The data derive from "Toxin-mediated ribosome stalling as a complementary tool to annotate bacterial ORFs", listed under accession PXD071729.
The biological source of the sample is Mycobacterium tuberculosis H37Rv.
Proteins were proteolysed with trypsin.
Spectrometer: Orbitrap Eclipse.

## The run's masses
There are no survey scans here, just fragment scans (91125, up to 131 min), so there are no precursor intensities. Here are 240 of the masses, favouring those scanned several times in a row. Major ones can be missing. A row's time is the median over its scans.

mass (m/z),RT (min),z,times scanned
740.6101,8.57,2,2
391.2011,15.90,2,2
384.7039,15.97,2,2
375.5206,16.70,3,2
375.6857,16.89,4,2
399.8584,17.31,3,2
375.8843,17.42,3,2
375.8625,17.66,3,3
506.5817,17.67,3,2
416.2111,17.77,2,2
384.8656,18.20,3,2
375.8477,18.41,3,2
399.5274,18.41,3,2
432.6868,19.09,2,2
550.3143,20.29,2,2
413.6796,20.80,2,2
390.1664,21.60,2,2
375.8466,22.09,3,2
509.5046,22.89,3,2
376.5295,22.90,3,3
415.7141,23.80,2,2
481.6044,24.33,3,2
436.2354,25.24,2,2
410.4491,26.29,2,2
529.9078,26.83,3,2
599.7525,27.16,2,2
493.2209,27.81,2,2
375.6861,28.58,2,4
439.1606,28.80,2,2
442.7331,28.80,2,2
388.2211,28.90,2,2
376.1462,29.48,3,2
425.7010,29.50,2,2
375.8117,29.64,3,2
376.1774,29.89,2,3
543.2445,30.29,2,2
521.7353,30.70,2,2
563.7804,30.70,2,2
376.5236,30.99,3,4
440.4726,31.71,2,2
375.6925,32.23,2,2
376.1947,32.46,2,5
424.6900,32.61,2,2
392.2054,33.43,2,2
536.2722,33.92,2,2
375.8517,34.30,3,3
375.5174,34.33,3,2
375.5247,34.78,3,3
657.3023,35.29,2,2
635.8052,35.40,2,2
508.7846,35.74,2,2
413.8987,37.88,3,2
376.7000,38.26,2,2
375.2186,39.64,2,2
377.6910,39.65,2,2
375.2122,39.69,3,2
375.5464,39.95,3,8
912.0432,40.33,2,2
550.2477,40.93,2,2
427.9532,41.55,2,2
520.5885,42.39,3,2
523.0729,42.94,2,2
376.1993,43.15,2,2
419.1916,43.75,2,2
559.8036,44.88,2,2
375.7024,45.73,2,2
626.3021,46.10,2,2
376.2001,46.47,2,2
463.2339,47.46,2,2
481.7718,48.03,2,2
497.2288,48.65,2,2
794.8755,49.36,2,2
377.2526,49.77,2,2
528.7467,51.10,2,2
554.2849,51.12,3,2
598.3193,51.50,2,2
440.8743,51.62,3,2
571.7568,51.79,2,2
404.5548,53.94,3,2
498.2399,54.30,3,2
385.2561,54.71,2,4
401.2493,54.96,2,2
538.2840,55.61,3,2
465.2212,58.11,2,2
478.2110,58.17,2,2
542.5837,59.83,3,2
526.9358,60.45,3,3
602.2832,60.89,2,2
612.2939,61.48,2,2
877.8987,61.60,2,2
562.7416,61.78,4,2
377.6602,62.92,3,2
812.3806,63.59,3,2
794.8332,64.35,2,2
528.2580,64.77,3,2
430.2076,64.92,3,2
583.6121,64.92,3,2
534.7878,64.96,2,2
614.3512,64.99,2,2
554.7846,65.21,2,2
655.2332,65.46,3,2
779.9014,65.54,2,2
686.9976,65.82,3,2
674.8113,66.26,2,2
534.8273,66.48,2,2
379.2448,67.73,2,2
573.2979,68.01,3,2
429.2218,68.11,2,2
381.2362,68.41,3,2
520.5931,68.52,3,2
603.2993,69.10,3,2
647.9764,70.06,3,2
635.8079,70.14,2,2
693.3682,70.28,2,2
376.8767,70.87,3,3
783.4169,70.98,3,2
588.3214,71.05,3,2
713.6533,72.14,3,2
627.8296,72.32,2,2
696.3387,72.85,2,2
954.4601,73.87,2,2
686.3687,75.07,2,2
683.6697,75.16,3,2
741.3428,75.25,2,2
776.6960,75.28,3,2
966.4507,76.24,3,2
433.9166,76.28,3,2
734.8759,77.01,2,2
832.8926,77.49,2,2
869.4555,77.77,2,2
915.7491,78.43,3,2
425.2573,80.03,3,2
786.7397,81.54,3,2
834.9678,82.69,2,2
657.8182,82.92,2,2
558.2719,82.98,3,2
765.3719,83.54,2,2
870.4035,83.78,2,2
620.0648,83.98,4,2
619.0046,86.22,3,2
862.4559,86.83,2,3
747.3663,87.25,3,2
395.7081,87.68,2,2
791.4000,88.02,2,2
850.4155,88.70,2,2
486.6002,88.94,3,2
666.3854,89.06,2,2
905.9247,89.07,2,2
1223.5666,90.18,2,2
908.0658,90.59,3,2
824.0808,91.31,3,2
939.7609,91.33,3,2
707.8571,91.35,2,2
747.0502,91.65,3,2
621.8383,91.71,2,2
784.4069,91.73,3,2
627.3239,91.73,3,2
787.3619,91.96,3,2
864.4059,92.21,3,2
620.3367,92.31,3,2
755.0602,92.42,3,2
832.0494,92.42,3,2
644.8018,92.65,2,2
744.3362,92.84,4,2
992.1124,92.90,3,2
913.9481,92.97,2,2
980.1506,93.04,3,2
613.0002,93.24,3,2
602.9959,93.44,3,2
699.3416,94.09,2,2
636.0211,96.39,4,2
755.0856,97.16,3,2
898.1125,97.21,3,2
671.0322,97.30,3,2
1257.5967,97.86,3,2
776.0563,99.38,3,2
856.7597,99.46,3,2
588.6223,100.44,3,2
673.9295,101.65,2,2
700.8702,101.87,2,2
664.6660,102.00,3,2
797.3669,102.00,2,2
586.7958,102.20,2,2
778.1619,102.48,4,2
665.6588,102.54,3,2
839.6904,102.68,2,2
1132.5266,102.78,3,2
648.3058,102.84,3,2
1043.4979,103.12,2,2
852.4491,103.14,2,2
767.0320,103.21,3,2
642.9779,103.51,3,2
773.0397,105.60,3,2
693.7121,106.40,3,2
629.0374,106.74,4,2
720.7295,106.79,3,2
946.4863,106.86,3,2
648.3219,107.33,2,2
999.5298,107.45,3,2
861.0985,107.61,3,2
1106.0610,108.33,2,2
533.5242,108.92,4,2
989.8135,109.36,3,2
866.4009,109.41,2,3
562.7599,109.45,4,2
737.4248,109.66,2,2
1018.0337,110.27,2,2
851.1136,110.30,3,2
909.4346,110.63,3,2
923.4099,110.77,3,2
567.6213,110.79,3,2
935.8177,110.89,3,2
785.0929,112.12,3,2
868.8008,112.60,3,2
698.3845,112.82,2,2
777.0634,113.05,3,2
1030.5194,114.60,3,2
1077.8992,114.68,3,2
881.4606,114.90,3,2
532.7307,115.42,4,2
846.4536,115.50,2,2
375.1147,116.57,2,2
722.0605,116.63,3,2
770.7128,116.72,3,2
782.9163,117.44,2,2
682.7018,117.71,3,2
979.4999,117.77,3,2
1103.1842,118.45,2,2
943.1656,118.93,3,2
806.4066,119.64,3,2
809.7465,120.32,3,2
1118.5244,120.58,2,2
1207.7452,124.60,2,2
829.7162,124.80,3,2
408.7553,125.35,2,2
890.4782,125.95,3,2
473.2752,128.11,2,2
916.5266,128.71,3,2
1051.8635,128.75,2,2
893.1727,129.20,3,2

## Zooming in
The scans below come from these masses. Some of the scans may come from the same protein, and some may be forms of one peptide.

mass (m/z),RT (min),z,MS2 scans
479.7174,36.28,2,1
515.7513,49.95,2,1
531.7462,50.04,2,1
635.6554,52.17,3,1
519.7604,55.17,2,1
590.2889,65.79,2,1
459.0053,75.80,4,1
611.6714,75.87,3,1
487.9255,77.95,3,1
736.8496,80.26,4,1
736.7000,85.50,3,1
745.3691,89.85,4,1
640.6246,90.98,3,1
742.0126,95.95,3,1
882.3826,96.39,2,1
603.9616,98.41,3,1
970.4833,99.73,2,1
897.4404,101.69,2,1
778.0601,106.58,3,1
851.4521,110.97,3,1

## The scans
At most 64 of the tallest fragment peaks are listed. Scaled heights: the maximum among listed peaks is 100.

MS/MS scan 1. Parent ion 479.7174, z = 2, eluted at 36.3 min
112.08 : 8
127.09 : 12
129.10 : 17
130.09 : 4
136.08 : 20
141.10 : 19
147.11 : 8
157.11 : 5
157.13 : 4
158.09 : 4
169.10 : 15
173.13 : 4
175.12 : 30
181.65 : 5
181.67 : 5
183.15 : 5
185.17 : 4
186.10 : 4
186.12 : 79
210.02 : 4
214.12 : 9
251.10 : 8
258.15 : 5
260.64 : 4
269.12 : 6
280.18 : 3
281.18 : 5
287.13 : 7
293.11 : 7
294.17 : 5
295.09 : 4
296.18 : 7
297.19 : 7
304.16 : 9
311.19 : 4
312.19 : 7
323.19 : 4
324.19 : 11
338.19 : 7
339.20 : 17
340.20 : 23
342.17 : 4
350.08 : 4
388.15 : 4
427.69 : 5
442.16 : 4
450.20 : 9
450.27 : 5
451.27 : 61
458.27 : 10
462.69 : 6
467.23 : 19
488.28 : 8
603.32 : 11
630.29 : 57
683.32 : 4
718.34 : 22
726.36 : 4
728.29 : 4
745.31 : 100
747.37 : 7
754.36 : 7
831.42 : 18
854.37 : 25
Rank 1: NVDYYER (99%)
Source protein: Uncharacterized glycosyl hydrolase Rv3401 (Rv3401, P9WN13)
Assigned peaks: 745.31 (y5+) | 186.12 (a2+) | 630.29 (y4+) | 175.12 (y1+) | 136.08 (Y immonium) | 467.23 (y3+) | 304.16 (y2+) | 214.12 (b2+) | 450.20 (y3-NH3+) | 293.11 (int(YE)) | 287.13 (y2-NH3+) | 157.11 (y1-H2O+) | 728.29 (y5-NH3+) | 158.09 (y1-NH3+) | 442.16 (int(DYY))

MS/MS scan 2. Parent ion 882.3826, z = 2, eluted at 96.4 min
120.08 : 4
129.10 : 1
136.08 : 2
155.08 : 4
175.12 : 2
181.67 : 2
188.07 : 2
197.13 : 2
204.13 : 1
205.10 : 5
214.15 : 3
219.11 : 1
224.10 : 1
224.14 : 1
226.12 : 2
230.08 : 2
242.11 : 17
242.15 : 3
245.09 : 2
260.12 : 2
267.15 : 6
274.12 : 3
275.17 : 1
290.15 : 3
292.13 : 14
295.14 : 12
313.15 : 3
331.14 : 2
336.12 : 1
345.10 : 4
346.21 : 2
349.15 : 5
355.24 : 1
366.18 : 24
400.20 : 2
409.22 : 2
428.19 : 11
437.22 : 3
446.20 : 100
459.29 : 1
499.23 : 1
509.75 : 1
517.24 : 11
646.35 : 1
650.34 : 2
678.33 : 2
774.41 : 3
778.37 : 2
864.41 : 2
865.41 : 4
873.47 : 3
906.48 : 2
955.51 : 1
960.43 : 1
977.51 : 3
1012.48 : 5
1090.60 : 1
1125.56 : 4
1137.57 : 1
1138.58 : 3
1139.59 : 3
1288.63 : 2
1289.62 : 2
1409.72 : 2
Rank 1: NDDMYLFSPYDVER (90%)
Source protein: Ribonucleoside-diphosphate reductase subunit alpha (nrdE, P9WH75)
Assigned peaks: 1012.48 (y8+) | 865.41 (y7+) | 120.08 (F immonium) | 345.10 (b3+) | 1125.56 (y9+) | 778.37 (y6+) | 175.12 (y1+) | 136.08 (Y immonium) | 230.08 (b2+) | 1288.63 (y10+)
Looks chimeric with: QLIGNVSDEYALLAAGK, charge 2, m/z 881.47; its peaks: 204.13 (y2+) | 242.15 (b2+) | 275.17 (y3+) | 346.21 (y4+) | 355.24 (b3+) | 459.29 (y5+)

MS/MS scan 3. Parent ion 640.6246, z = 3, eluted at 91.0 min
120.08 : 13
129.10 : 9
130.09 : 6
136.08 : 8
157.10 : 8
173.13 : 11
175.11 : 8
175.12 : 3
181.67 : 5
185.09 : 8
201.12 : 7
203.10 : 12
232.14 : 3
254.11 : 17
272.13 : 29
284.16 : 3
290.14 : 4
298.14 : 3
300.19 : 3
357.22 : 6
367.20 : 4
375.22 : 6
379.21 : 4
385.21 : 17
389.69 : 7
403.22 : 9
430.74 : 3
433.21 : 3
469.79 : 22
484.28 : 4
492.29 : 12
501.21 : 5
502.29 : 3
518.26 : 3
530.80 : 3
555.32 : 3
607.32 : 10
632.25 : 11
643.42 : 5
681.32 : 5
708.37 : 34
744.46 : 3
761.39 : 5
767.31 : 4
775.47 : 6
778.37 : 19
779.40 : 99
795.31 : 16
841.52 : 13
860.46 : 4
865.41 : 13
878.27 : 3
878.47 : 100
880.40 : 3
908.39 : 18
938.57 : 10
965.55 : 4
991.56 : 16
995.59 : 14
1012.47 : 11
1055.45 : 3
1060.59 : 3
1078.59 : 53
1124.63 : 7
Compared with scan 2, this peptide measures about 156.10 Da heavier. The peaks in common include that scan's y1+, y6+, y7+ and y8+. Shifted by that mass: scan 2's b3+ to 501.21 (b4+ here).
Rank 1: RNDDMYLFSPYDVER (99%)
Source protein: Ribonucleoside-diphosphate reductase subunit alpha (nrdE, P9WH75)
Assigned peaks: 778.37 (y6+) | 908.39 (b7+) | 795.31 (b6+) | 865.41 (y7+) | 120.08 (F immonium) | 1012.47 (y8+) | 632.25 (b5+) | 136.08 (Y immonium) | 389.69 (y6++) | 681.32 (y5+) | 501.21 (b4+) | 767.31 (a6+) | 880.40 (a7+) | 518.26 (y4+) | 1055.45 (b8+) | 433.21 (y7++) | 175.12 (y1+)
Looks chimeric with: TTSIVATDLFGR, charge 2, m/z 640.85; its peaks: 203.10 (b2+) | 232.14 (y2+) | 290.14 (b3+) | 379.21 (y3+) | 403.22 (b4+) | 492.29 (y4+) | 502.29 (b5+) | 607.32 (y5+) | 708.37 (y6+) | 779.40 (y7+) | 878.47 (y8+) | 991.56 (y9+) | 1078.59 (y10+)

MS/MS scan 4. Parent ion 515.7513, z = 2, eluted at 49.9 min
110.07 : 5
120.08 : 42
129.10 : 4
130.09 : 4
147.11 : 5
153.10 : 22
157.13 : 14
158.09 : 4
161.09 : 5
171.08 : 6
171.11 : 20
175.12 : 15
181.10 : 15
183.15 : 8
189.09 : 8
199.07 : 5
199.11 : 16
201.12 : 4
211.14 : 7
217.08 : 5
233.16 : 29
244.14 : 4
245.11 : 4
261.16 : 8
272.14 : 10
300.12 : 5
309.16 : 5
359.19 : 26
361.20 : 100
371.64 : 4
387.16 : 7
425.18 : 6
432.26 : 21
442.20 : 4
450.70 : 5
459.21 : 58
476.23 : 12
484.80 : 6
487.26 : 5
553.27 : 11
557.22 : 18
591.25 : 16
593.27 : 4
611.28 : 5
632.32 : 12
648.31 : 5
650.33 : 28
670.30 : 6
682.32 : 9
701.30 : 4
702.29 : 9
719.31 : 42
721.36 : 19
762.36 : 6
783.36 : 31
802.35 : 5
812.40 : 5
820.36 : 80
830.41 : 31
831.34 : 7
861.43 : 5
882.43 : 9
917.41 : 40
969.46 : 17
Rank 1: IPTQDDWR (99%)
Source protein: Ribonucleoside-diphosphate reductase subunit alpha (nrdE, P9WH75)
Assigned peaks: 361.20 (y2+) | 820.36 (y6+) | 459.21 (y7++) | 719.31 (y5+) | 917.41 (y7+) | 171.11 (int(PT-CO)) | 557.22 (int(PTQDD)) | 199.11 (int(PT)) | 591.25 (y4+) | 175.12 (y1+) | 181.10 (int(PT-H2O)) | 476.23 (y3+) | 702.29 (y5-NH3+) | 183.15 (a2+) | 211.14 (b2+) | 670.30 (b6+) | 450.70 (y7-NH3++) | 802.35 (y6-H2O+) | 701.30 (y5-H2O+) | 158.09 (y1-NH3+)
Looks chimeric with: LFTSESVTEGHPDK, charge 3, m/z 516.25; its peaks: 147.11 (y1+) | 261.16 (b2+) | 359.19 (y3+) | 553.27 (y5+) | 682.32 (y6+) | 783.36 (y7+) | 882.43 (y8+) | 969.46 (y9+)

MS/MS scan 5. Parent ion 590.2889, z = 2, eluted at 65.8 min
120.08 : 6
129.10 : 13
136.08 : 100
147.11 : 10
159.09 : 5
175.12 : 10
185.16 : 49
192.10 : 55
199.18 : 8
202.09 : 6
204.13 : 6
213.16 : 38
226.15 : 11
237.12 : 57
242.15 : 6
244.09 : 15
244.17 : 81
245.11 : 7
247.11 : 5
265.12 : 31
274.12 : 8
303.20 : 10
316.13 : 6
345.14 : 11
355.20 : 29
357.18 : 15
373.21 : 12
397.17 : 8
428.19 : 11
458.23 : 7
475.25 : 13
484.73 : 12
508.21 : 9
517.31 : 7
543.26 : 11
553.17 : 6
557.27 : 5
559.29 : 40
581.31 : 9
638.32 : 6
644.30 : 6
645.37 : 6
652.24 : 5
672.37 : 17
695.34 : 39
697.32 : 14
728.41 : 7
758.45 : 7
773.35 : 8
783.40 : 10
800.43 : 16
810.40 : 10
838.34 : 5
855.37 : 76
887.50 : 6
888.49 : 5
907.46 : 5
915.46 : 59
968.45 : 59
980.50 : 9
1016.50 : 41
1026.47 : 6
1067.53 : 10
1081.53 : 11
Rank 1: YTDQIWEPK (99%)
Source protein: Ribonucleoside-diphosphate reductase subunit alpha (nrdE, P9WH75)
Assigned peaks: 136.08 (Y immonium) | 244.17 (y2+) | 915.46 (y7+) | 237.12 (a2+) | 1016.50 (y8+) | 559.29 (y4+) | 265.12 (b2+) | 355.20 (y3-H2O+) | 672.37 (y5+) | 800.43 (y6+) | 244.09 (int(DQ)) | 357.18 (int(DQI)) | 129.10 (y1-H2O+) | 373.21 (y3+) | 543.26 (int(DQIW)) | 345.14 (int(TDQ)) | 226.15 (y2-H2O+) | 783.40 (y6-NH3+) | 147.11 (y1+) | 508.21 (b4+) | 458.23 (int(TDQI)) | 242.15 (int(QI)) | 316.13 (int(WE)) | 247.11 (b2-H2O+) | 159.09 (W immonium) | 557.27 (int(QIWE))
Looks chimeric with: VLIC(+57.02)GYGDVGK, charge 2, m/z 590.81; its peaks: 204.13 (y2+) | 213.16 (b2+) | 303.20 (y3+) | 475.25 (y5+) | 638.32 (y6+) | 695.34 (y7+) | 855.37 (y8+) | 968.45 (y9+) | 1081.53 (y10+)

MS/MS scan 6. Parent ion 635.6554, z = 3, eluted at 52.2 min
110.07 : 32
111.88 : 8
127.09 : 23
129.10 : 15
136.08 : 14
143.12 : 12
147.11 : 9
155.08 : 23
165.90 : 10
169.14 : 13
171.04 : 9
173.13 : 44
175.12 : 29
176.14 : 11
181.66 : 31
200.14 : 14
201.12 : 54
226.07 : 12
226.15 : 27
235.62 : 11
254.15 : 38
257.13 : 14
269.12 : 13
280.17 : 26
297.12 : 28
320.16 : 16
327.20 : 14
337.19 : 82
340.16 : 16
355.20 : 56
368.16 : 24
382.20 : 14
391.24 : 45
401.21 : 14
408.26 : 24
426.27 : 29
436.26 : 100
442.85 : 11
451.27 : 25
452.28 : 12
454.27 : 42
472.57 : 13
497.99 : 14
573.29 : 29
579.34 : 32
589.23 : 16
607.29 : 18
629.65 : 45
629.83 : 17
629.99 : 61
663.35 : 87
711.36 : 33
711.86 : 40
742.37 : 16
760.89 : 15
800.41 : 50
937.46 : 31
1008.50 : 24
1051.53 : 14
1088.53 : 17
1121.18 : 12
Rank 1: QGAGAVYLHAHHPDIYR (99%)
Source protein: Ribonucleoside-diphosphate reductase subunit alpha (nrdE, P9WH75)
Assigned peaks: 663.35 (y5+) | 629.99 (p-NH3+++) | 800.41 (y6+) | 629.65 (p-H2O+++) | 711.86 (y11++ isotope) | 711.36 (y11++) | 110.07 (H immonium) | 937.46 (y7+) | 573.29 (y9++) | 175.12 (y1+) | 297.12 (b4-NH3+) | 451.27 (y3+) | 1008.50 (y8+) | 368.16 (b5-NH3+) | 629.83 (y10++) | 1088.53 (b11-NH3+) | 742.37 (b8-H2O+) | 760.89 (y12++) | 136.08 (Y immonium) | 257.13 (b3+)

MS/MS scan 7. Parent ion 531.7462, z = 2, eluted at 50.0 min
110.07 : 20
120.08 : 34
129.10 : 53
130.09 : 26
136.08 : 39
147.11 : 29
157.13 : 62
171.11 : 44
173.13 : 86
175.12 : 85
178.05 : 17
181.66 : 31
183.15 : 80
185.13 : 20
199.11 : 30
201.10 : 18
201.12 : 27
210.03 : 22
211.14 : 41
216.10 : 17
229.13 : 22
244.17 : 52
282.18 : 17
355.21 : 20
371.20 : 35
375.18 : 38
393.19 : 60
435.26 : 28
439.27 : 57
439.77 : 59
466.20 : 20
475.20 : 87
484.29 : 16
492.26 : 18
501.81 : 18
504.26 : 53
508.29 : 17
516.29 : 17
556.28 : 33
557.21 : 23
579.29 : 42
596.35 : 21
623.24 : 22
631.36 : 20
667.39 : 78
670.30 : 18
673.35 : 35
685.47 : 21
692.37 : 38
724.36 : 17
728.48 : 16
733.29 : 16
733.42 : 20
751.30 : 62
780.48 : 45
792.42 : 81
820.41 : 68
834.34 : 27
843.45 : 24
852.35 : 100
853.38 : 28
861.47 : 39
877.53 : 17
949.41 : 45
Compared with scan 4, the neutral mass is about 31.99 Da heavier. Recurring here: that scan's b2+, b6+ and y1+. Moved by the same mass: that scan's y2+ to 393.19, y4+ to 623.24, y5+ to 751.30, y6+ to 852.35, y7+ to 949.41.
Rank 1: IPTQDDW(+31.99)R (90%)
Source protein: Ribonucleoside-diphosphate reductase subunit alpha (nrdE, P9WH75)
Assigned peaks: 852.35 (y6+) | 475.20 (y7++) | 175.12 (y1+) | 183.15 (a2+) | 751.30 (y5+) | 393.19 (y2+) | 949.41 (y7+) | 211.14 (b2+) | 375.18 (y2-H2O+) | 834.34 (y6-H2O+) | 623.24 (y4+) | 466.20 (y7-H2O++) | 670.30 (b6+) | 733.29 (y5-H2O+)

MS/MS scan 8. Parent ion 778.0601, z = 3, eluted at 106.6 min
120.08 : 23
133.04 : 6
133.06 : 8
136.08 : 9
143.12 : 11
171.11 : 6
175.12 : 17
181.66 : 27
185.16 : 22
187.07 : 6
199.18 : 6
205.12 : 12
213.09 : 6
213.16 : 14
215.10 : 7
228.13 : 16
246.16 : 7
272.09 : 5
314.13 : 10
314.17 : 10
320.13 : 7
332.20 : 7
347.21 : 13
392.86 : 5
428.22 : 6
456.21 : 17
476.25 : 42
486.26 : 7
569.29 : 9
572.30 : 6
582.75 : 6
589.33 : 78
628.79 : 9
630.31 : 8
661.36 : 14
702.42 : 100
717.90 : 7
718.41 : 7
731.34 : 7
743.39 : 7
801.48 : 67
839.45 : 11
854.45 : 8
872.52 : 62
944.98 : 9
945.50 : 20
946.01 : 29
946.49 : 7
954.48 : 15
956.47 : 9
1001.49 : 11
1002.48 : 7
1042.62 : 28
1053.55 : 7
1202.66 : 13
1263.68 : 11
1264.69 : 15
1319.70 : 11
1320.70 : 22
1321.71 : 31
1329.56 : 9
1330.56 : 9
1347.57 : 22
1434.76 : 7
Rank 1: IVTGDGSLEEEC(+57.02)GLAVLIETAR (99%)
Source protein: Uncharacterized glycosyl hydrolase Rv3401 (Rv3401, P9WN13)
Assigned peaks: 702.42 (y6+) | 589.33 (y5+) | 801.48 (y7+) | 872.52 (y8+) | 476.25 (y4+) | 1042.62 (y10+) | 1347.57 (b13+) | 185.16 (a2+) | 175.12 (y1+) | 213.16 (b2+) | 347.21 (y3+) | 1202.66 (y11+) | 143.12 (int(GL-CO)) | 1330.56 (b13-H2O+ isotope) | 1329.56 (b13-H2O+) | 630.31 (b7+) | 246.16 (y2+) | 486.26 (b5+) | 743.39 (b8+) | 171.11 (int(GL)) | 133.04 (C(cam) immonium)

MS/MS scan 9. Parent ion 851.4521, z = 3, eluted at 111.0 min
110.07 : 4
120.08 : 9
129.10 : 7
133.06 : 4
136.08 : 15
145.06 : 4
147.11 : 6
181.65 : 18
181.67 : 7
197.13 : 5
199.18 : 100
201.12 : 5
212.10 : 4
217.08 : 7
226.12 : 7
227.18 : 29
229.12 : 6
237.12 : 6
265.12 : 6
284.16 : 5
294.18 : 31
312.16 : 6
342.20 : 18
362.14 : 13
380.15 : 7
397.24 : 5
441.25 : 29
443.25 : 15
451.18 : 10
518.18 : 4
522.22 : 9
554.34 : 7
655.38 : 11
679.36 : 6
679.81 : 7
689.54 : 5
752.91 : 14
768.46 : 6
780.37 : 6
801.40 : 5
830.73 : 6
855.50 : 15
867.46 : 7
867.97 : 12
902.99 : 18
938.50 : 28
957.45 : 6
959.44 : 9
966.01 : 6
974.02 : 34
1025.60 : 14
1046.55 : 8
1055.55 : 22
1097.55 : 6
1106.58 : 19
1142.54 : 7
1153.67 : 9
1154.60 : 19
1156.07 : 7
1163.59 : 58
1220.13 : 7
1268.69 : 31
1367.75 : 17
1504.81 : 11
Rank 1: IIDTYAAATQHVDQGLSLTLFFK (99%)
Source protein: Ribonucleoside-diphosphate reductase subunit alpha (nrdE, P9WH75)
Assigned peaks: 199.18 (a2+) | 1163.59 (y21++) | 974.02 (y18++) | 294.18 (y2+) | 1268.69 (y11+) | 227.18 (b2+) | 441.25 (y3+) | 938.50 (y17++) | 1055.55 (y19++) | 1154.60 (y21-H2O++) | 342.20 (b3+) | 902.99 (y16++) | 1367.75 (y12+) | 136.08 (Y immonium) | 443.25 (b4+) | 855.50 (y7+) | 1025.60 (y9+) | 752.91 (y13++) | 362.14 (int(DTY-H2O)) | 867.97 (y15++ isotope) | 1504.81 (y13+) | 655.38 (y5+) | 451.18 (int(DTYA)) | 120.08 (F immonium) | 1153.67 (y10+) | 1046.55 (y19-H2O++) | 129.10 (y1-H2O+) | 867.46 (y15++) | 554.34 (y4+) | 1220.13 (y22++) | 217.08 (int(DT)) | 380.15 (int(DTY)) | 237.12 (int(TY-CO)) | 768.46 (y6+) | 265.12 (int(TY)) | 147.11 (y1+) | 229.12 (int(ID)) | 201.12 (int(LS)) | 110.07 (H immonium)

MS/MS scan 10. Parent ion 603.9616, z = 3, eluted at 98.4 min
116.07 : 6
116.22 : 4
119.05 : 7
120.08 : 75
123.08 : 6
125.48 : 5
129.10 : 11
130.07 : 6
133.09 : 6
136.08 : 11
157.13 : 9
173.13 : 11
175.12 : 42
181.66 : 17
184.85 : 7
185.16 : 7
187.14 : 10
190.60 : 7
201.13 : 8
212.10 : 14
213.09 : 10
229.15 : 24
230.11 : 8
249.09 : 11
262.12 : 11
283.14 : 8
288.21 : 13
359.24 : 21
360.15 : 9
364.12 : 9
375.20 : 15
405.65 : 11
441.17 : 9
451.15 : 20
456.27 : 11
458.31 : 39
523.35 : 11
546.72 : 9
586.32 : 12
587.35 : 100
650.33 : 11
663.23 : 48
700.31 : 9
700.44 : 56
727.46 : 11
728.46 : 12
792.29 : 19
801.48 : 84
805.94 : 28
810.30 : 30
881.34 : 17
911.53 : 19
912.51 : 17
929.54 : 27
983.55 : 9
Rank 1: TM(+15.99)DSPDFAQTIEVAIR (99%)
Source protein: Ribonucleoside-diphosphate reductase subunit alpha (nrdE, P9WH75)
Assigned peaks: 587.35 (y5+) | 801.48 (y7+) | 120.08 (F immonium) | 700.44 (y6+) | 663.23 (b6+) | 175.12 (y1+) | 458.31 (y4+) | 810.30 (b7+) | 929.54 (y8+) | 359.24 (y3+) | 451.15 (b4+) | 792.29 (b7-H2O+) | 911.53 (y8-H2O+) | 912.51 (y8-NH3+) | 881.34 (b8+) | 288.21 (y2+) | 249.09 (b2+) | 456.27 (y8-H2O++) | 213.09 (int(PD)) | 364.12 (b3+) | 360.15 (int(PDF)) | 983.55 (y9-NH3+)

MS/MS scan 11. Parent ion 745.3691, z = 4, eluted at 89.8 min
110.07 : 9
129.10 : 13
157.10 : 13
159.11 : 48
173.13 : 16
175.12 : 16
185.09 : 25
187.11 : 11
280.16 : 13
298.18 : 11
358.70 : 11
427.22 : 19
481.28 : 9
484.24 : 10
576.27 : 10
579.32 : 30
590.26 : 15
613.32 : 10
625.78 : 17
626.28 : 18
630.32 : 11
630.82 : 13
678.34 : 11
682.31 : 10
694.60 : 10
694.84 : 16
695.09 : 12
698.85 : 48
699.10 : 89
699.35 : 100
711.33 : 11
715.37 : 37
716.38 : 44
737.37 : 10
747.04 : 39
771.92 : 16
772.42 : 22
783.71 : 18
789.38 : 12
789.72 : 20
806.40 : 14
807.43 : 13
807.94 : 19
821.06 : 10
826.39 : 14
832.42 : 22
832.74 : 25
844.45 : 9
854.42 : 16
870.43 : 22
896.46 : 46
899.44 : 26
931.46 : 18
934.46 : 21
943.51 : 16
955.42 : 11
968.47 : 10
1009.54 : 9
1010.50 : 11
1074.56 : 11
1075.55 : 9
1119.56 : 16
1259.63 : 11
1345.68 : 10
Rank 1: SVPSIEQGNNDSHAIGLGQMNLHGYLAR (90%)
Source protein: Ribonucleoside-diphosphate reductase subunit alpha (nrdE, P9WH75)
Assigned peaks: 699.35 (y26++++ 2nd isotope) | 699.10 (y26++++ isotope) | 698.85 (y26++++) | 159.11 (a2+) | 716.38 (y6+) | 715.37 (y13++) | 579.32 (y5+) | 772.42 (y14++ isotope) | 427.22 (int(PSIE)) | 807.94 (y15++ isotope) | 931.46 (y26+++) | 771.92 (y14++) | 175.12 (y1+) | 943.51 (y8+) | 807.43 (y15++) | 280.16 (int(PSI-H2O)) | 630.82 (y11++ isotope) | 789.38 (y22+++) | 630.32 (y11++) | 358.70 (y6++) | 1259.63 (y11+) | 298.18 (int(PSI)) | 187.11 (b2+) | 678.34 (y12-NH3++) | 968.47 (y18-NH3++) | 613.32 (b6+) | 110.07 (H immonium)

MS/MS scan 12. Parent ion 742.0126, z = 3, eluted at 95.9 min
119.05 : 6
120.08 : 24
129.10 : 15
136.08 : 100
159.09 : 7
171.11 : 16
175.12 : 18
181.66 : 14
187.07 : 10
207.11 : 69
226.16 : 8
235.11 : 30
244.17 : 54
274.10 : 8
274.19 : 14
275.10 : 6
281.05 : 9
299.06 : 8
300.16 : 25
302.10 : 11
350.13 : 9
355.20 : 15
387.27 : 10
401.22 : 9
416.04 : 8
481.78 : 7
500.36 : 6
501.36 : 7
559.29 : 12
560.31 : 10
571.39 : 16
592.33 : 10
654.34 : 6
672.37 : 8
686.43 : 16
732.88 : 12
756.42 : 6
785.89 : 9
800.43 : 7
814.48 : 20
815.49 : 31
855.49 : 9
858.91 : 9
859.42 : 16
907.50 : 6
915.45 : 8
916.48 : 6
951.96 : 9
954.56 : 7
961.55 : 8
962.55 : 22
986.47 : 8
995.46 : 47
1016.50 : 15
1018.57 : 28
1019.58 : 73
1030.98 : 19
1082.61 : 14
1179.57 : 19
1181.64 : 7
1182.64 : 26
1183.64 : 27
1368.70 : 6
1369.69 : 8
Relative to scan 5, this peptide measures about 1044.45 Da heavier. The peaks in common include that scan's y2+, y4+, y5+, y6+, y7+ and y8+.
Rank 1: YASGEFFDKYTDQIWEPK (99%)
Source protein: Ribonucleoside-diphosphate reductase subunit alpha (nrdE, P9WH75)
Assigned peaks: 136.08 (Y immonium) | 207.11 (a2+) | 244.17 (y2+) | 995.46 (y16++) | 235.11 (b2+) | 120.08 (F immonium) | 1030.98 (y17++) | 1179.57 (y9+) | 859.42 (y13++ isotope) | 355.20 (y3-H2O+) | 129.10 (y1-H2O+) | 1016.50 (y8+) | 559.29 (y4+) | 187.07 (int(GE)) | 951.96 (y15++) | 858.91 (y13++) | 915.45 (y7+) | 274.10 (int(SGE)) | 226.16 (y2-H2O+) | 672.37 (y5+) | 986.47 (y16-H2O++) | 800.43 (y6+) | 159.09 (W immonium)

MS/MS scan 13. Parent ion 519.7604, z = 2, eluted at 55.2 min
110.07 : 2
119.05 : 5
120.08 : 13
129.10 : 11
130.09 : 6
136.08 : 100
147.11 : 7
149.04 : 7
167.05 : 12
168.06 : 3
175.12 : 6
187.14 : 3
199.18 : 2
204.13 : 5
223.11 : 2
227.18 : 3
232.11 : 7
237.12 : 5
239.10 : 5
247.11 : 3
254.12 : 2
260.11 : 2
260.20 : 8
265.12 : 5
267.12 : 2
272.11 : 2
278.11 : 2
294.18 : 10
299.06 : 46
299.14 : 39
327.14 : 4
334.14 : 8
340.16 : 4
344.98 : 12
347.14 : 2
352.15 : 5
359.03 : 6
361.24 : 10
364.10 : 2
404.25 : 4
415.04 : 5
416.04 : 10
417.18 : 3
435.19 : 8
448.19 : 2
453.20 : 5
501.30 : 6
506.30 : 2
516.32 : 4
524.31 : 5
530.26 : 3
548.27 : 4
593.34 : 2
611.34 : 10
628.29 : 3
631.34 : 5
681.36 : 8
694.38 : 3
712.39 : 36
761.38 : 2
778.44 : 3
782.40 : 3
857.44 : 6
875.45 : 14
Rank 1: YYTSYTLK (99%)
Source protein: Ribonucleoside-diphosphate reductase subunit alpha (nrdE, P9WH75)
Assigned peaks: 136.08 (Y immonium) | 299.14 (a2+) | 712.39 (y6+) | 875.45 (y7+) | 129.10 (y1-H2O+) | 361.24 (y3+) | 611.34 (y5+) | 260.20 (y2+) | 334.14 (int(YTS-H2O)) | 147.11 (y1+) | 857.44 (y7-H2O+) | 130.09 (y1-NH3+) | 524.31 (y4+) | 453.20 (int(TSYT)) | 265.12 (int(YT)) | 352.15 (int(YTS)) | 237.12 (int(YT-CO)) | 327.14 (b2+) | 247.11 (int(YT-H2O)) | 694.38 (y6-H2O+) | 506.30 (y4-H2O+)

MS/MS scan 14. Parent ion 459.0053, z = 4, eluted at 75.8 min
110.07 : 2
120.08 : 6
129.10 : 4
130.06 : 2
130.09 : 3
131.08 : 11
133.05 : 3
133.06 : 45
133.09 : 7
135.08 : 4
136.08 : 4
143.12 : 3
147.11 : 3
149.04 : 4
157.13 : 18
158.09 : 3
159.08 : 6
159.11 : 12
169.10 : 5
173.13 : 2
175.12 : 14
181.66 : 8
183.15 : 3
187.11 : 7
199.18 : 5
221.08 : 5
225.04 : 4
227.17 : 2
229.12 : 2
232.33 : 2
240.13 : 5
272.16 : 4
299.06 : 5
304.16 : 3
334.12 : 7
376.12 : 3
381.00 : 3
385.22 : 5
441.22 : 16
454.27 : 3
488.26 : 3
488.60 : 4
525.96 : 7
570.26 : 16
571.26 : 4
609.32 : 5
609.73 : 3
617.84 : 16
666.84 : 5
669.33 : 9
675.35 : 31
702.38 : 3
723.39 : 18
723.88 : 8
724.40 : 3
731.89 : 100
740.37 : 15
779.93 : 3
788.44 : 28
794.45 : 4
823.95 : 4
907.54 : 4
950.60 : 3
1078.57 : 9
Rank 1: VSAILDRPLQAVEHER (99%)
Source protein: Uncharacterized glycosyl hydrolase Rv3401 (Rv3401, P9WN13)
Assigned peaks: 731.89 (y12++) | 675.35 (y11++) | 788.44 (y13++) | 570.26 (y4+) | 441.22 (y3+) | 617.84 (y10++) | 740.37 (y6+) | 175.12 (y1+) | 159.11 (a2+) | 131.08 (int(SA-CO)) | 1078.57 (y9+) | 669.33 (y5+) | 187.11 (b2+) | 525.96 (y13+++) | 159.08 (int(SA)) | 385.22 (int(LDR)) | 666.84 (y11-NH3++) | 169.10 (b2-H2O+) | 240.13 (b3-H2O+) | 609.32 (y10-NH3++) | 272.16 (int(SAI)) | 488.60 (y12+++ isotope) | 823.95 (y14++) | 488.26 (y12+++) | 158.09 (y1-NH3+) | 304.16 (y2+) | 779.93 (y13-NH3++) | 229.12 (int(LD)) | 110.07 (H immonium)

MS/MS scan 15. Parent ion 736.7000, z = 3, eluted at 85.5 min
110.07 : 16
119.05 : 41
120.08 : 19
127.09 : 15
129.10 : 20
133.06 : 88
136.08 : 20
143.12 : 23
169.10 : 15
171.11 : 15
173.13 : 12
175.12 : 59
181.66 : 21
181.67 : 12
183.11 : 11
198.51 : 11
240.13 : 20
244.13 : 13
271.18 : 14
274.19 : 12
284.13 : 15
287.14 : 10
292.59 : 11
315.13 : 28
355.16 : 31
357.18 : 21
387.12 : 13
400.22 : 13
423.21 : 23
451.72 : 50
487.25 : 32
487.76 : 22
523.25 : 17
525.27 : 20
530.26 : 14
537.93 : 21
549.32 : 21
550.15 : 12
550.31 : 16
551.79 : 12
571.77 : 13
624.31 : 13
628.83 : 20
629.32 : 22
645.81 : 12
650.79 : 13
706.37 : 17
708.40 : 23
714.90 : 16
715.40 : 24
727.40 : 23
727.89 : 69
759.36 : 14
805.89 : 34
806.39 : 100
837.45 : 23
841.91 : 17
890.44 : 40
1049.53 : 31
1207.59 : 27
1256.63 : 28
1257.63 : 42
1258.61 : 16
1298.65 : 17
Rank 1: HGVWHLDGVTGPDEYTAVVR (90%)
Source protein: Uncharacterized glycosyl hydrolase Rv3401 (Rv3401, P9WN13)
Assigned peaks: 175.12 (y1+) | 451.72 (b8++) | 1257.63 (b12+ isotope) | 1049.53 (y9+) | 1256.63 (b12+) | 1207.59 (y11+) | 423.21 (b7++) | 708.40 (y6+) | 837.45 (y7+) | 525.27 (y9++) | 136.08 (Y immonium) | 110.07 (H immonium) | 274.19 (y2+)

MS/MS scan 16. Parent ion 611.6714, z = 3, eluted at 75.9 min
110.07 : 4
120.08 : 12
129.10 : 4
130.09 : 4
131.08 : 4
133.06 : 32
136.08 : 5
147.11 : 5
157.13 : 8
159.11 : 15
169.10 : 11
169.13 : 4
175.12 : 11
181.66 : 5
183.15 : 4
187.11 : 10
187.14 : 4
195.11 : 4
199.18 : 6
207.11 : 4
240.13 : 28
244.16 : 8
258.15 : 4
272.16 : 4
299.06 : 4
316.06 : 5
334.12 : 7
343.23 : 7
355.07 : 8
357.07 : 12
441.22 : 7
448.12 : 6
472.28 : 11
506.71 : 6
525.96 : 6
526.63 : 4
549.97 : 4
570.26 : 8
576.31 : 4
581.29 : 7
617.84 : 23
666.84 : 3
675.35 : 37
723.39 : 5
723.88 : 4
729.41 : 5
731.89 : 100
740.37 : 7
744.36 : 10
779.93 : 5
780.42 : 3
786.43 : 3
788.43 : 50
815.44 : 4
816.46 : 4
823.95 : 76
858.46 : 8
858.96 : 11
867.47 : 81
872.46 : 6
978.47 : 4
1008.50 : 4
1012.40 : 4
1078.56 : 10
Same neutral mass as scan 14, at another charge and at about the same time. Shared peaks include scan 14's y6+, y9+, y10++, y11++, y12++, y13++, y13+++ and y14++.
Rank 1: VSAILDRPLQAVEHER (99%)
Source protein: Uncharacterized glycosyl hydrolase Rv3401 (Rv3401, P9WN13)
Assigned peaks: 731.89 (y12++) | 867.47 (y15++) | 823.95 (y14++) | 788.43 (y13++) | 675.35 (y11++) | 240.13 (b3-H2O+) | 617.84 (y10++) | 159.11 (a2+) | 169.10 (b2-H2O+) | 175.12 (y1+) | 858.96 (y15-H2O++ isotope) | 187.11 (b2+) | 1078.56 (y9+) | 570.26 (y4+) | 858.46 (y15-H2O++) | 740.37 (y6+) | 441.22 (y3+) | 525.96 (y13+++) | 258.15 (b3+) | 815.44 (y14-NH3++) | 110.07 (H immonium) | 666.84 (y11-NH3++)

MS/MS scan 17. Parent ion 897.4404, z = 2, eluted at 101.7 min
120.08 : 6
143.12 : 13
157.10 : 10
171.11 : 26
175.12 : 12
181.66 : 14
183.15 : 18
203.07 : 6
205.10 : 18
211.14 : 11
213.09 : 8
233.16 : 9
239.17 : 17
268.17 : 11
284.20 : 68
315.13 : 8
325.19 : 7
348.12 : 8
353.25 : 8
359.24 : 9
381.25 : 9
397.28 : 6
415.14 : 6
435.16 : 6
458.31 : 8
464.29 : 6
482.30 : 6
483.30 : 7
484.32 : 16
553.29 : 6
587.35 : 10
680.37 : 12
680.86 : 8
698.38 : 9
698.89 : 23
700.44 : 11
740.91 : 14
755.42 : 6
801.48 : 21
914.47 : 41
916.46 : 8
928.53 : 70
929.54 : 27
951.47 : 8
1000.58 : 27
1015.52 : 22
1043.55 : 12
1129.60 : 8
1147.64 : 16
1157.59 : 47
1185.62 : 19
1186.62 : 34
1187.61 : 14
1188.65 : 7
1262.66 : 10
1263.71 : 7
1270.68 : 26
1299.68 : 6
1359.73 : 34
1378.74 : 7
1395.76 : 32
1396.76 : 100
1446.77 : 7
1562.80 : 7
Against scan 10, this peptide measures about 16.00 Da lighter. Shared peaks include scan 10's y1+, y3+, y4+, y5+, y6+, y7+ and y8+. Shifted by that mass: that scan's b3+ to 348.12, b4+ to 435.16.
Rank 1: TMDSPDFAQTIEVAIR (99%)
Source protein: Ribonucleoside-diphosphate reductase subunit alpha (nrdE, P9WH75)
Assigned peaks: 284.20 (int(VAI)) | 1359.73 (y12+) | 1000.58 (y9+) | 929.54 (y8+) | 801.48 (y7+) | 205.10 (a2+) | 1147.64 (y10+) | 680.37 (y12++) | 175.12 (y1+) | 700.44 (y6+) | 1262.66 (y11+) | 587.35 (y5+) | 359.24 (y3+) | 348.12 (b3+) | 458.31 (y4+) | 1446.77 (y13+) | 120.08 (F immonium) | 435.16 (b4+)
Looks chimeric with: AENPLINDPFAEPLVR, charge 2, m/z 897.97; its peaks: 315.13 (b3+) | 484.32 (y4+) | 928.53 (y8+) | 1043.55 (y9+) | 1157.59 (y10+) | 1270.68 (y11+)

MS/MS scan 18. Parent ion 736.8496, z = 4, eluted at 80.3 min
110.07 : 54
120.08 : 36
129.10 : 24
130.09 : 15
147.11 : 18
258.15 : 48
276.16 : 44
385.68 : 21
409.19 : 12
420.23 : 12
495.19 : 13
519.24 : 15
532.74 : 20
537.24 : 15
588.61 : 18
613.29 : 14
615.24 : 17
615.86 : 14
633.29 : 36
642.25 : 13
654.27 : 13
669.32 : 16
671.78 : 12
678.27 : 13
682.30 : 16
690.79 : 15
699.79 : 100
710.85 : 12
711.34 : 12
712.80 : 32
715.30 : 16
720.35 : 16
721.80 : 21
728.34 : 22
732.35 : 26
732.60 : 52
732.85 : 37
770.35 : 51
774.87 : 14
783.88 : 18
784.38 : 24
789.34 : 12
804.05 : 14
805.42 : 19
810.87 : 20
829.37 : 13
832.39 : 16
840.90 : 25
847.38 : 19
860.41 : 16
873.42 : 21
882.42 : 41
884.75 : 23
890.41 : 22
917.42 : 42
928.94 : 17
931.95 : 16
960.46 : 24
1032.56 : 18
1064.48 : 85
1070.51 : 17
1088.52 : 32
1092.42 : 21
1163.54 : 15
Rank 1: EAAHQYFLQHVNQNTVFFHNQDEK (99%)
Source protein: Ribonucleoside-diphosphate reductase subunit alpha (nrdE, P9WH75)
Assigned peaks: 1064.48 (y8+) | 110.07 (H immonium) | 732.60 (p-NH3++++) | 770.35 (y6+) | 258.15 (y2-H2O+) | 276.16 (y2+) | 917.42 (y7+) | 882.42 (b15-H2O++) | 732.85 (p-NH3++++ isotope) | 120.08 (F immonium) | 633.29 (y5+) | 1088.52 (b9+) | 732.35 (p-H2O++++) | 840.90 (b14++) | 784.38 (b13++ isotope) | 129.10 (y1-H2O+) | 960.46 (b8+) | 890.41 (b22+++) | 385.68 (y6++) | 532.74 (y8++) | 810.87 (y13++) | 847.38 (b7+) | 783.88 (b13++) | 147.11 (y1+) | 1070.51 (b9-H2O+) | 928.94 (y15++) | 832.39 (b14-NH3++) | 931.95 (b16-H2O++) | 682.30 (b6-H2O+) | 860.41 (y14++) | 130.09 (y1-NH3+) | 537.24 (b5+) | 519.24 (y4+) | 1163.54 (y9+) | 613.29 (b10++) | 774.87 (b13-H2O++) | 829.37 (b7-H2O+) | 495.19 (int(HNQD)) | 409.19 (b4+) | 711.34 (b12-NH3++) | 710.85 (b12-H2O++)

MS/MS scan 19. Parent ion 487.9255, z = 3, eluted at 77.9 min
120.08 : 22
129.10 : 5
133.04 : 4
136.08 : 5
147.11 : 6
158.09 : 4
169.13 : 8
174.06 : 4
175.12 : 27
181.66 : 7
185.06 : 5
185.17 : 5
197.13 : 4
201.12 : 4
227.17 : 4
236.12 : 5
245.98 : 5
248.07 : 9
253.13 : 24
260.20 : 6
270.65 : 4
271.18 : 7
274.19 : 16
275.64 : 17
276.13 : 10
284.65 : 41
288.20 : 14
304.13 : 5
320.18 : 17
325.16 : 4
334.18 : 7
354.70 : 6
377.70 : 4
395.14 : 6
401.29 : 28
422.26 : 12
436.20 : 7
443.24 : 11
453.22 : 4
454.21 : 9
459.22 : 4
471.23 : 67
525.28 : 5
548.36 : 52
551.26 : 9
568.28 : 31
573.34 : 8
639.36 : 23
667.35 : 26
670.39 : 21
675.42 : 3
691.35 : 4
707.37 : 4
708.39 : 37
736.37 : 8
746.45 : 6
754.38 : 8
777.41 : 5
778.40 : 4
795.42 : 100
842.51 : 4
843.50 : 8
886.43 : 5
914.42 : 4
Rank 1: QRGEPVSC(+57.02)FLLR (99%)
Source protein: Ribonucleoside-diphosphate reductase subunit alpha (nrdE, P9WH75)
Assigned peaks: 795.42 (y6+) | 471.23 (b4+) | 548.36 (y4+) | 284.65 (b5++) | 708.39 (y5+) | 568.28 (b5+) | 401.29 (y3+) | 175.12 (y1+) | 667.35 (b6+) | 639.36 (a6+) | 120.08 (F immonium) | 275.64 (b5-H2O++) | 288.20 (y2+) | 443.24 (a4+) | 276.13 (b5-NH3++) | 454.21 (b4-NH3+) | 551.26 (b5-NH3+) | 248.07 (int(SC(+57.02))) | 169.13 (int(PV-CO)) | 754.38 (b7+) | 736.37 (b7-H2O+) | 334.18 (b6++) | 271.18 (y2-NH3+) | 354.70 (y5++) | 395.14 (int(SC(+57.02)F)) | 777.41 (y6-H2O+) | 236.12 (b4++) | 325.16 (b3-NH3+) | 377.70 (b7++) | 914.42 (b8+) | 158.09 (y1-NH3+) | 453.22 (b4-H2O+) | 197.13 (int(PV)) | 227.17 (int(LL)) | 133.04 (C(cam) immonium)

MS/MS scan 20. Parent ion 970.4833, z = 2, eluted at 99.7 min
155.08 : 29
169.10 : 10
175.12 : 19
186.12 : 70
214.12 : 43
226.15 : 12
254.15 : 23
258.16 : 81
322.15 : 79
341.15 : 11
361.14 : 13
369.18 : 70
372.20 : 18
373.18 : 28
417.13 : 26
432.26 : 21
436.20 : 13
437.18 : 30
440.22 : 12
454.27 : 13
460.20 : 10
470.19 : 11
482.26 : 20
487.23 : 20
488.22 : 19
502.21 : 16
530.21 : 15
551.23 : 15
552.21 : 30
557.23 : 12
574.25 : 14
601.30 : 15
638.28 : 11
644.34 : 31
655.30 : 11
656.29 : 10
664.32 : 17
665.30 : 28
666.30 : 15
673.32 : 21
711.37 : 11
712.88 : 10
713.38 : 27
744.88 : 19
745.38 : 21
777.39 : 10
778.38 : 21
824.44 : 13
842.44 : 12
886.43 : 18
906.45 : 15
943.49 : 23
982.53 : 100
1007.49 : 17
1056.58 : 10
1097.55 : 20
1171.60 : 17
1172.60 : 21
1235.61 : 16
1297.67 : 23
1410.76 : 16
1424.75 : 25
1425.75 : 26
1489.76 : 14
Rank 1: DDEGILSIDPQLPDGISR (90%)
Source protein: Uncharacterized glycosyl hydrolase Rv3401 (Rv3401, P9WN13)
Assigned peaks: 982.53 (y9+) | 644.34 (y6+) | 417.13 (b4+) | 1297.67 (y12+) | 432.26 (y4+) | 1097.55 (y10+) | 175.12 (y1+) | 1410.76 (y13+) | 502.21 (a5+) | 530.21 (b5+)

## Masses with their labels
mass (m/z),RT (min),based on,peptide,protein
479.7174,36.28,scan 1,NVDYYER,Rv3401
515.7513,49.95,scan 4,IPTQDDWR,nrdE
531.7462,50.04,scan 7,IPTQDDW(+31.99)R,nrdE
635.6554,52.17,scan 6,QGAGAVYLHAHHPDIYR,nrdE
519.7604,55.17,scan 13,YYTSYTLK,nrdE
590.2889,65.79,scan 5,YTDQIWEPK,nrdE
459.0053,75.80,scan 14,VSAILDRPLQAVEHER,Rv3401
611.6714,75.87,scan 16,VSAILDRPLQAVEHER,Rv3401
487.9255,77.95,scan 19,QRGEPVSC(+57.02)FLLR,nrdE
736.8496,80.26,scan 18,EAAHQYFLQHVNQNTVFFHNQDEK,nrdE
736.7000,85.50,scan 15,HGVWHLDGVTGPDEYTAVVR,Rv3401
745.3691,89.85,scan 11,SVPSIEQGNNDSHAIGLGQMNLHGYLAR,nrdE
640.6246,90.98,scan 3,RNDDMYLFSPYDVER,nrdE
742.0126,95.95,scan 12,YASGEFFDKYTDQIWEPK,nrdE
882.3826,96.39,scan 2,NDDMYLFSPYDVER,nrdE
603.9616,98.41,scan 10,TM(+15.99)DSPDFAQTIEVAIR,nrdE
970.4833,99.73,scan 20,DDEGILSIDPQLPDGISR,Rv3401
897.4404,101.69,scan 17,TMDSPDFAQTIEVAIR,nrdE
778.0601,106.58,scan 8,IVTGDGSLEEEC(+57.02)GLAVLIETAR,Rv3401
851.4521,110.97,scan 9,IIDTYAAATQHVDQGLSLTLFFK,nrdE

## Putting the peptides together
- Scans 1, 8, 14, 15, 16 and 20: 5 peptides of Uncharacterized glycosyl hydrolase Rv3401 (Rv3401, P9WN13). These scans cover residues 187-202, 443-464, 475-494, 613-619 and 689-706 of its 786 residues.
- Scans 2, 3, 4, 5, 6, 7, 9, 10, 11, 12, 13, 17, 18 and 19: 12 peptides of Ribonucleoside-diphosphate reductase subunit alpha (nrdE, P9WH75). These scans cover residues 50-73, 119-126, 182-193, 263-279, 313-327, 436-451, 464-491, 539-556, 571-578 and 657-679 of its 725 residues.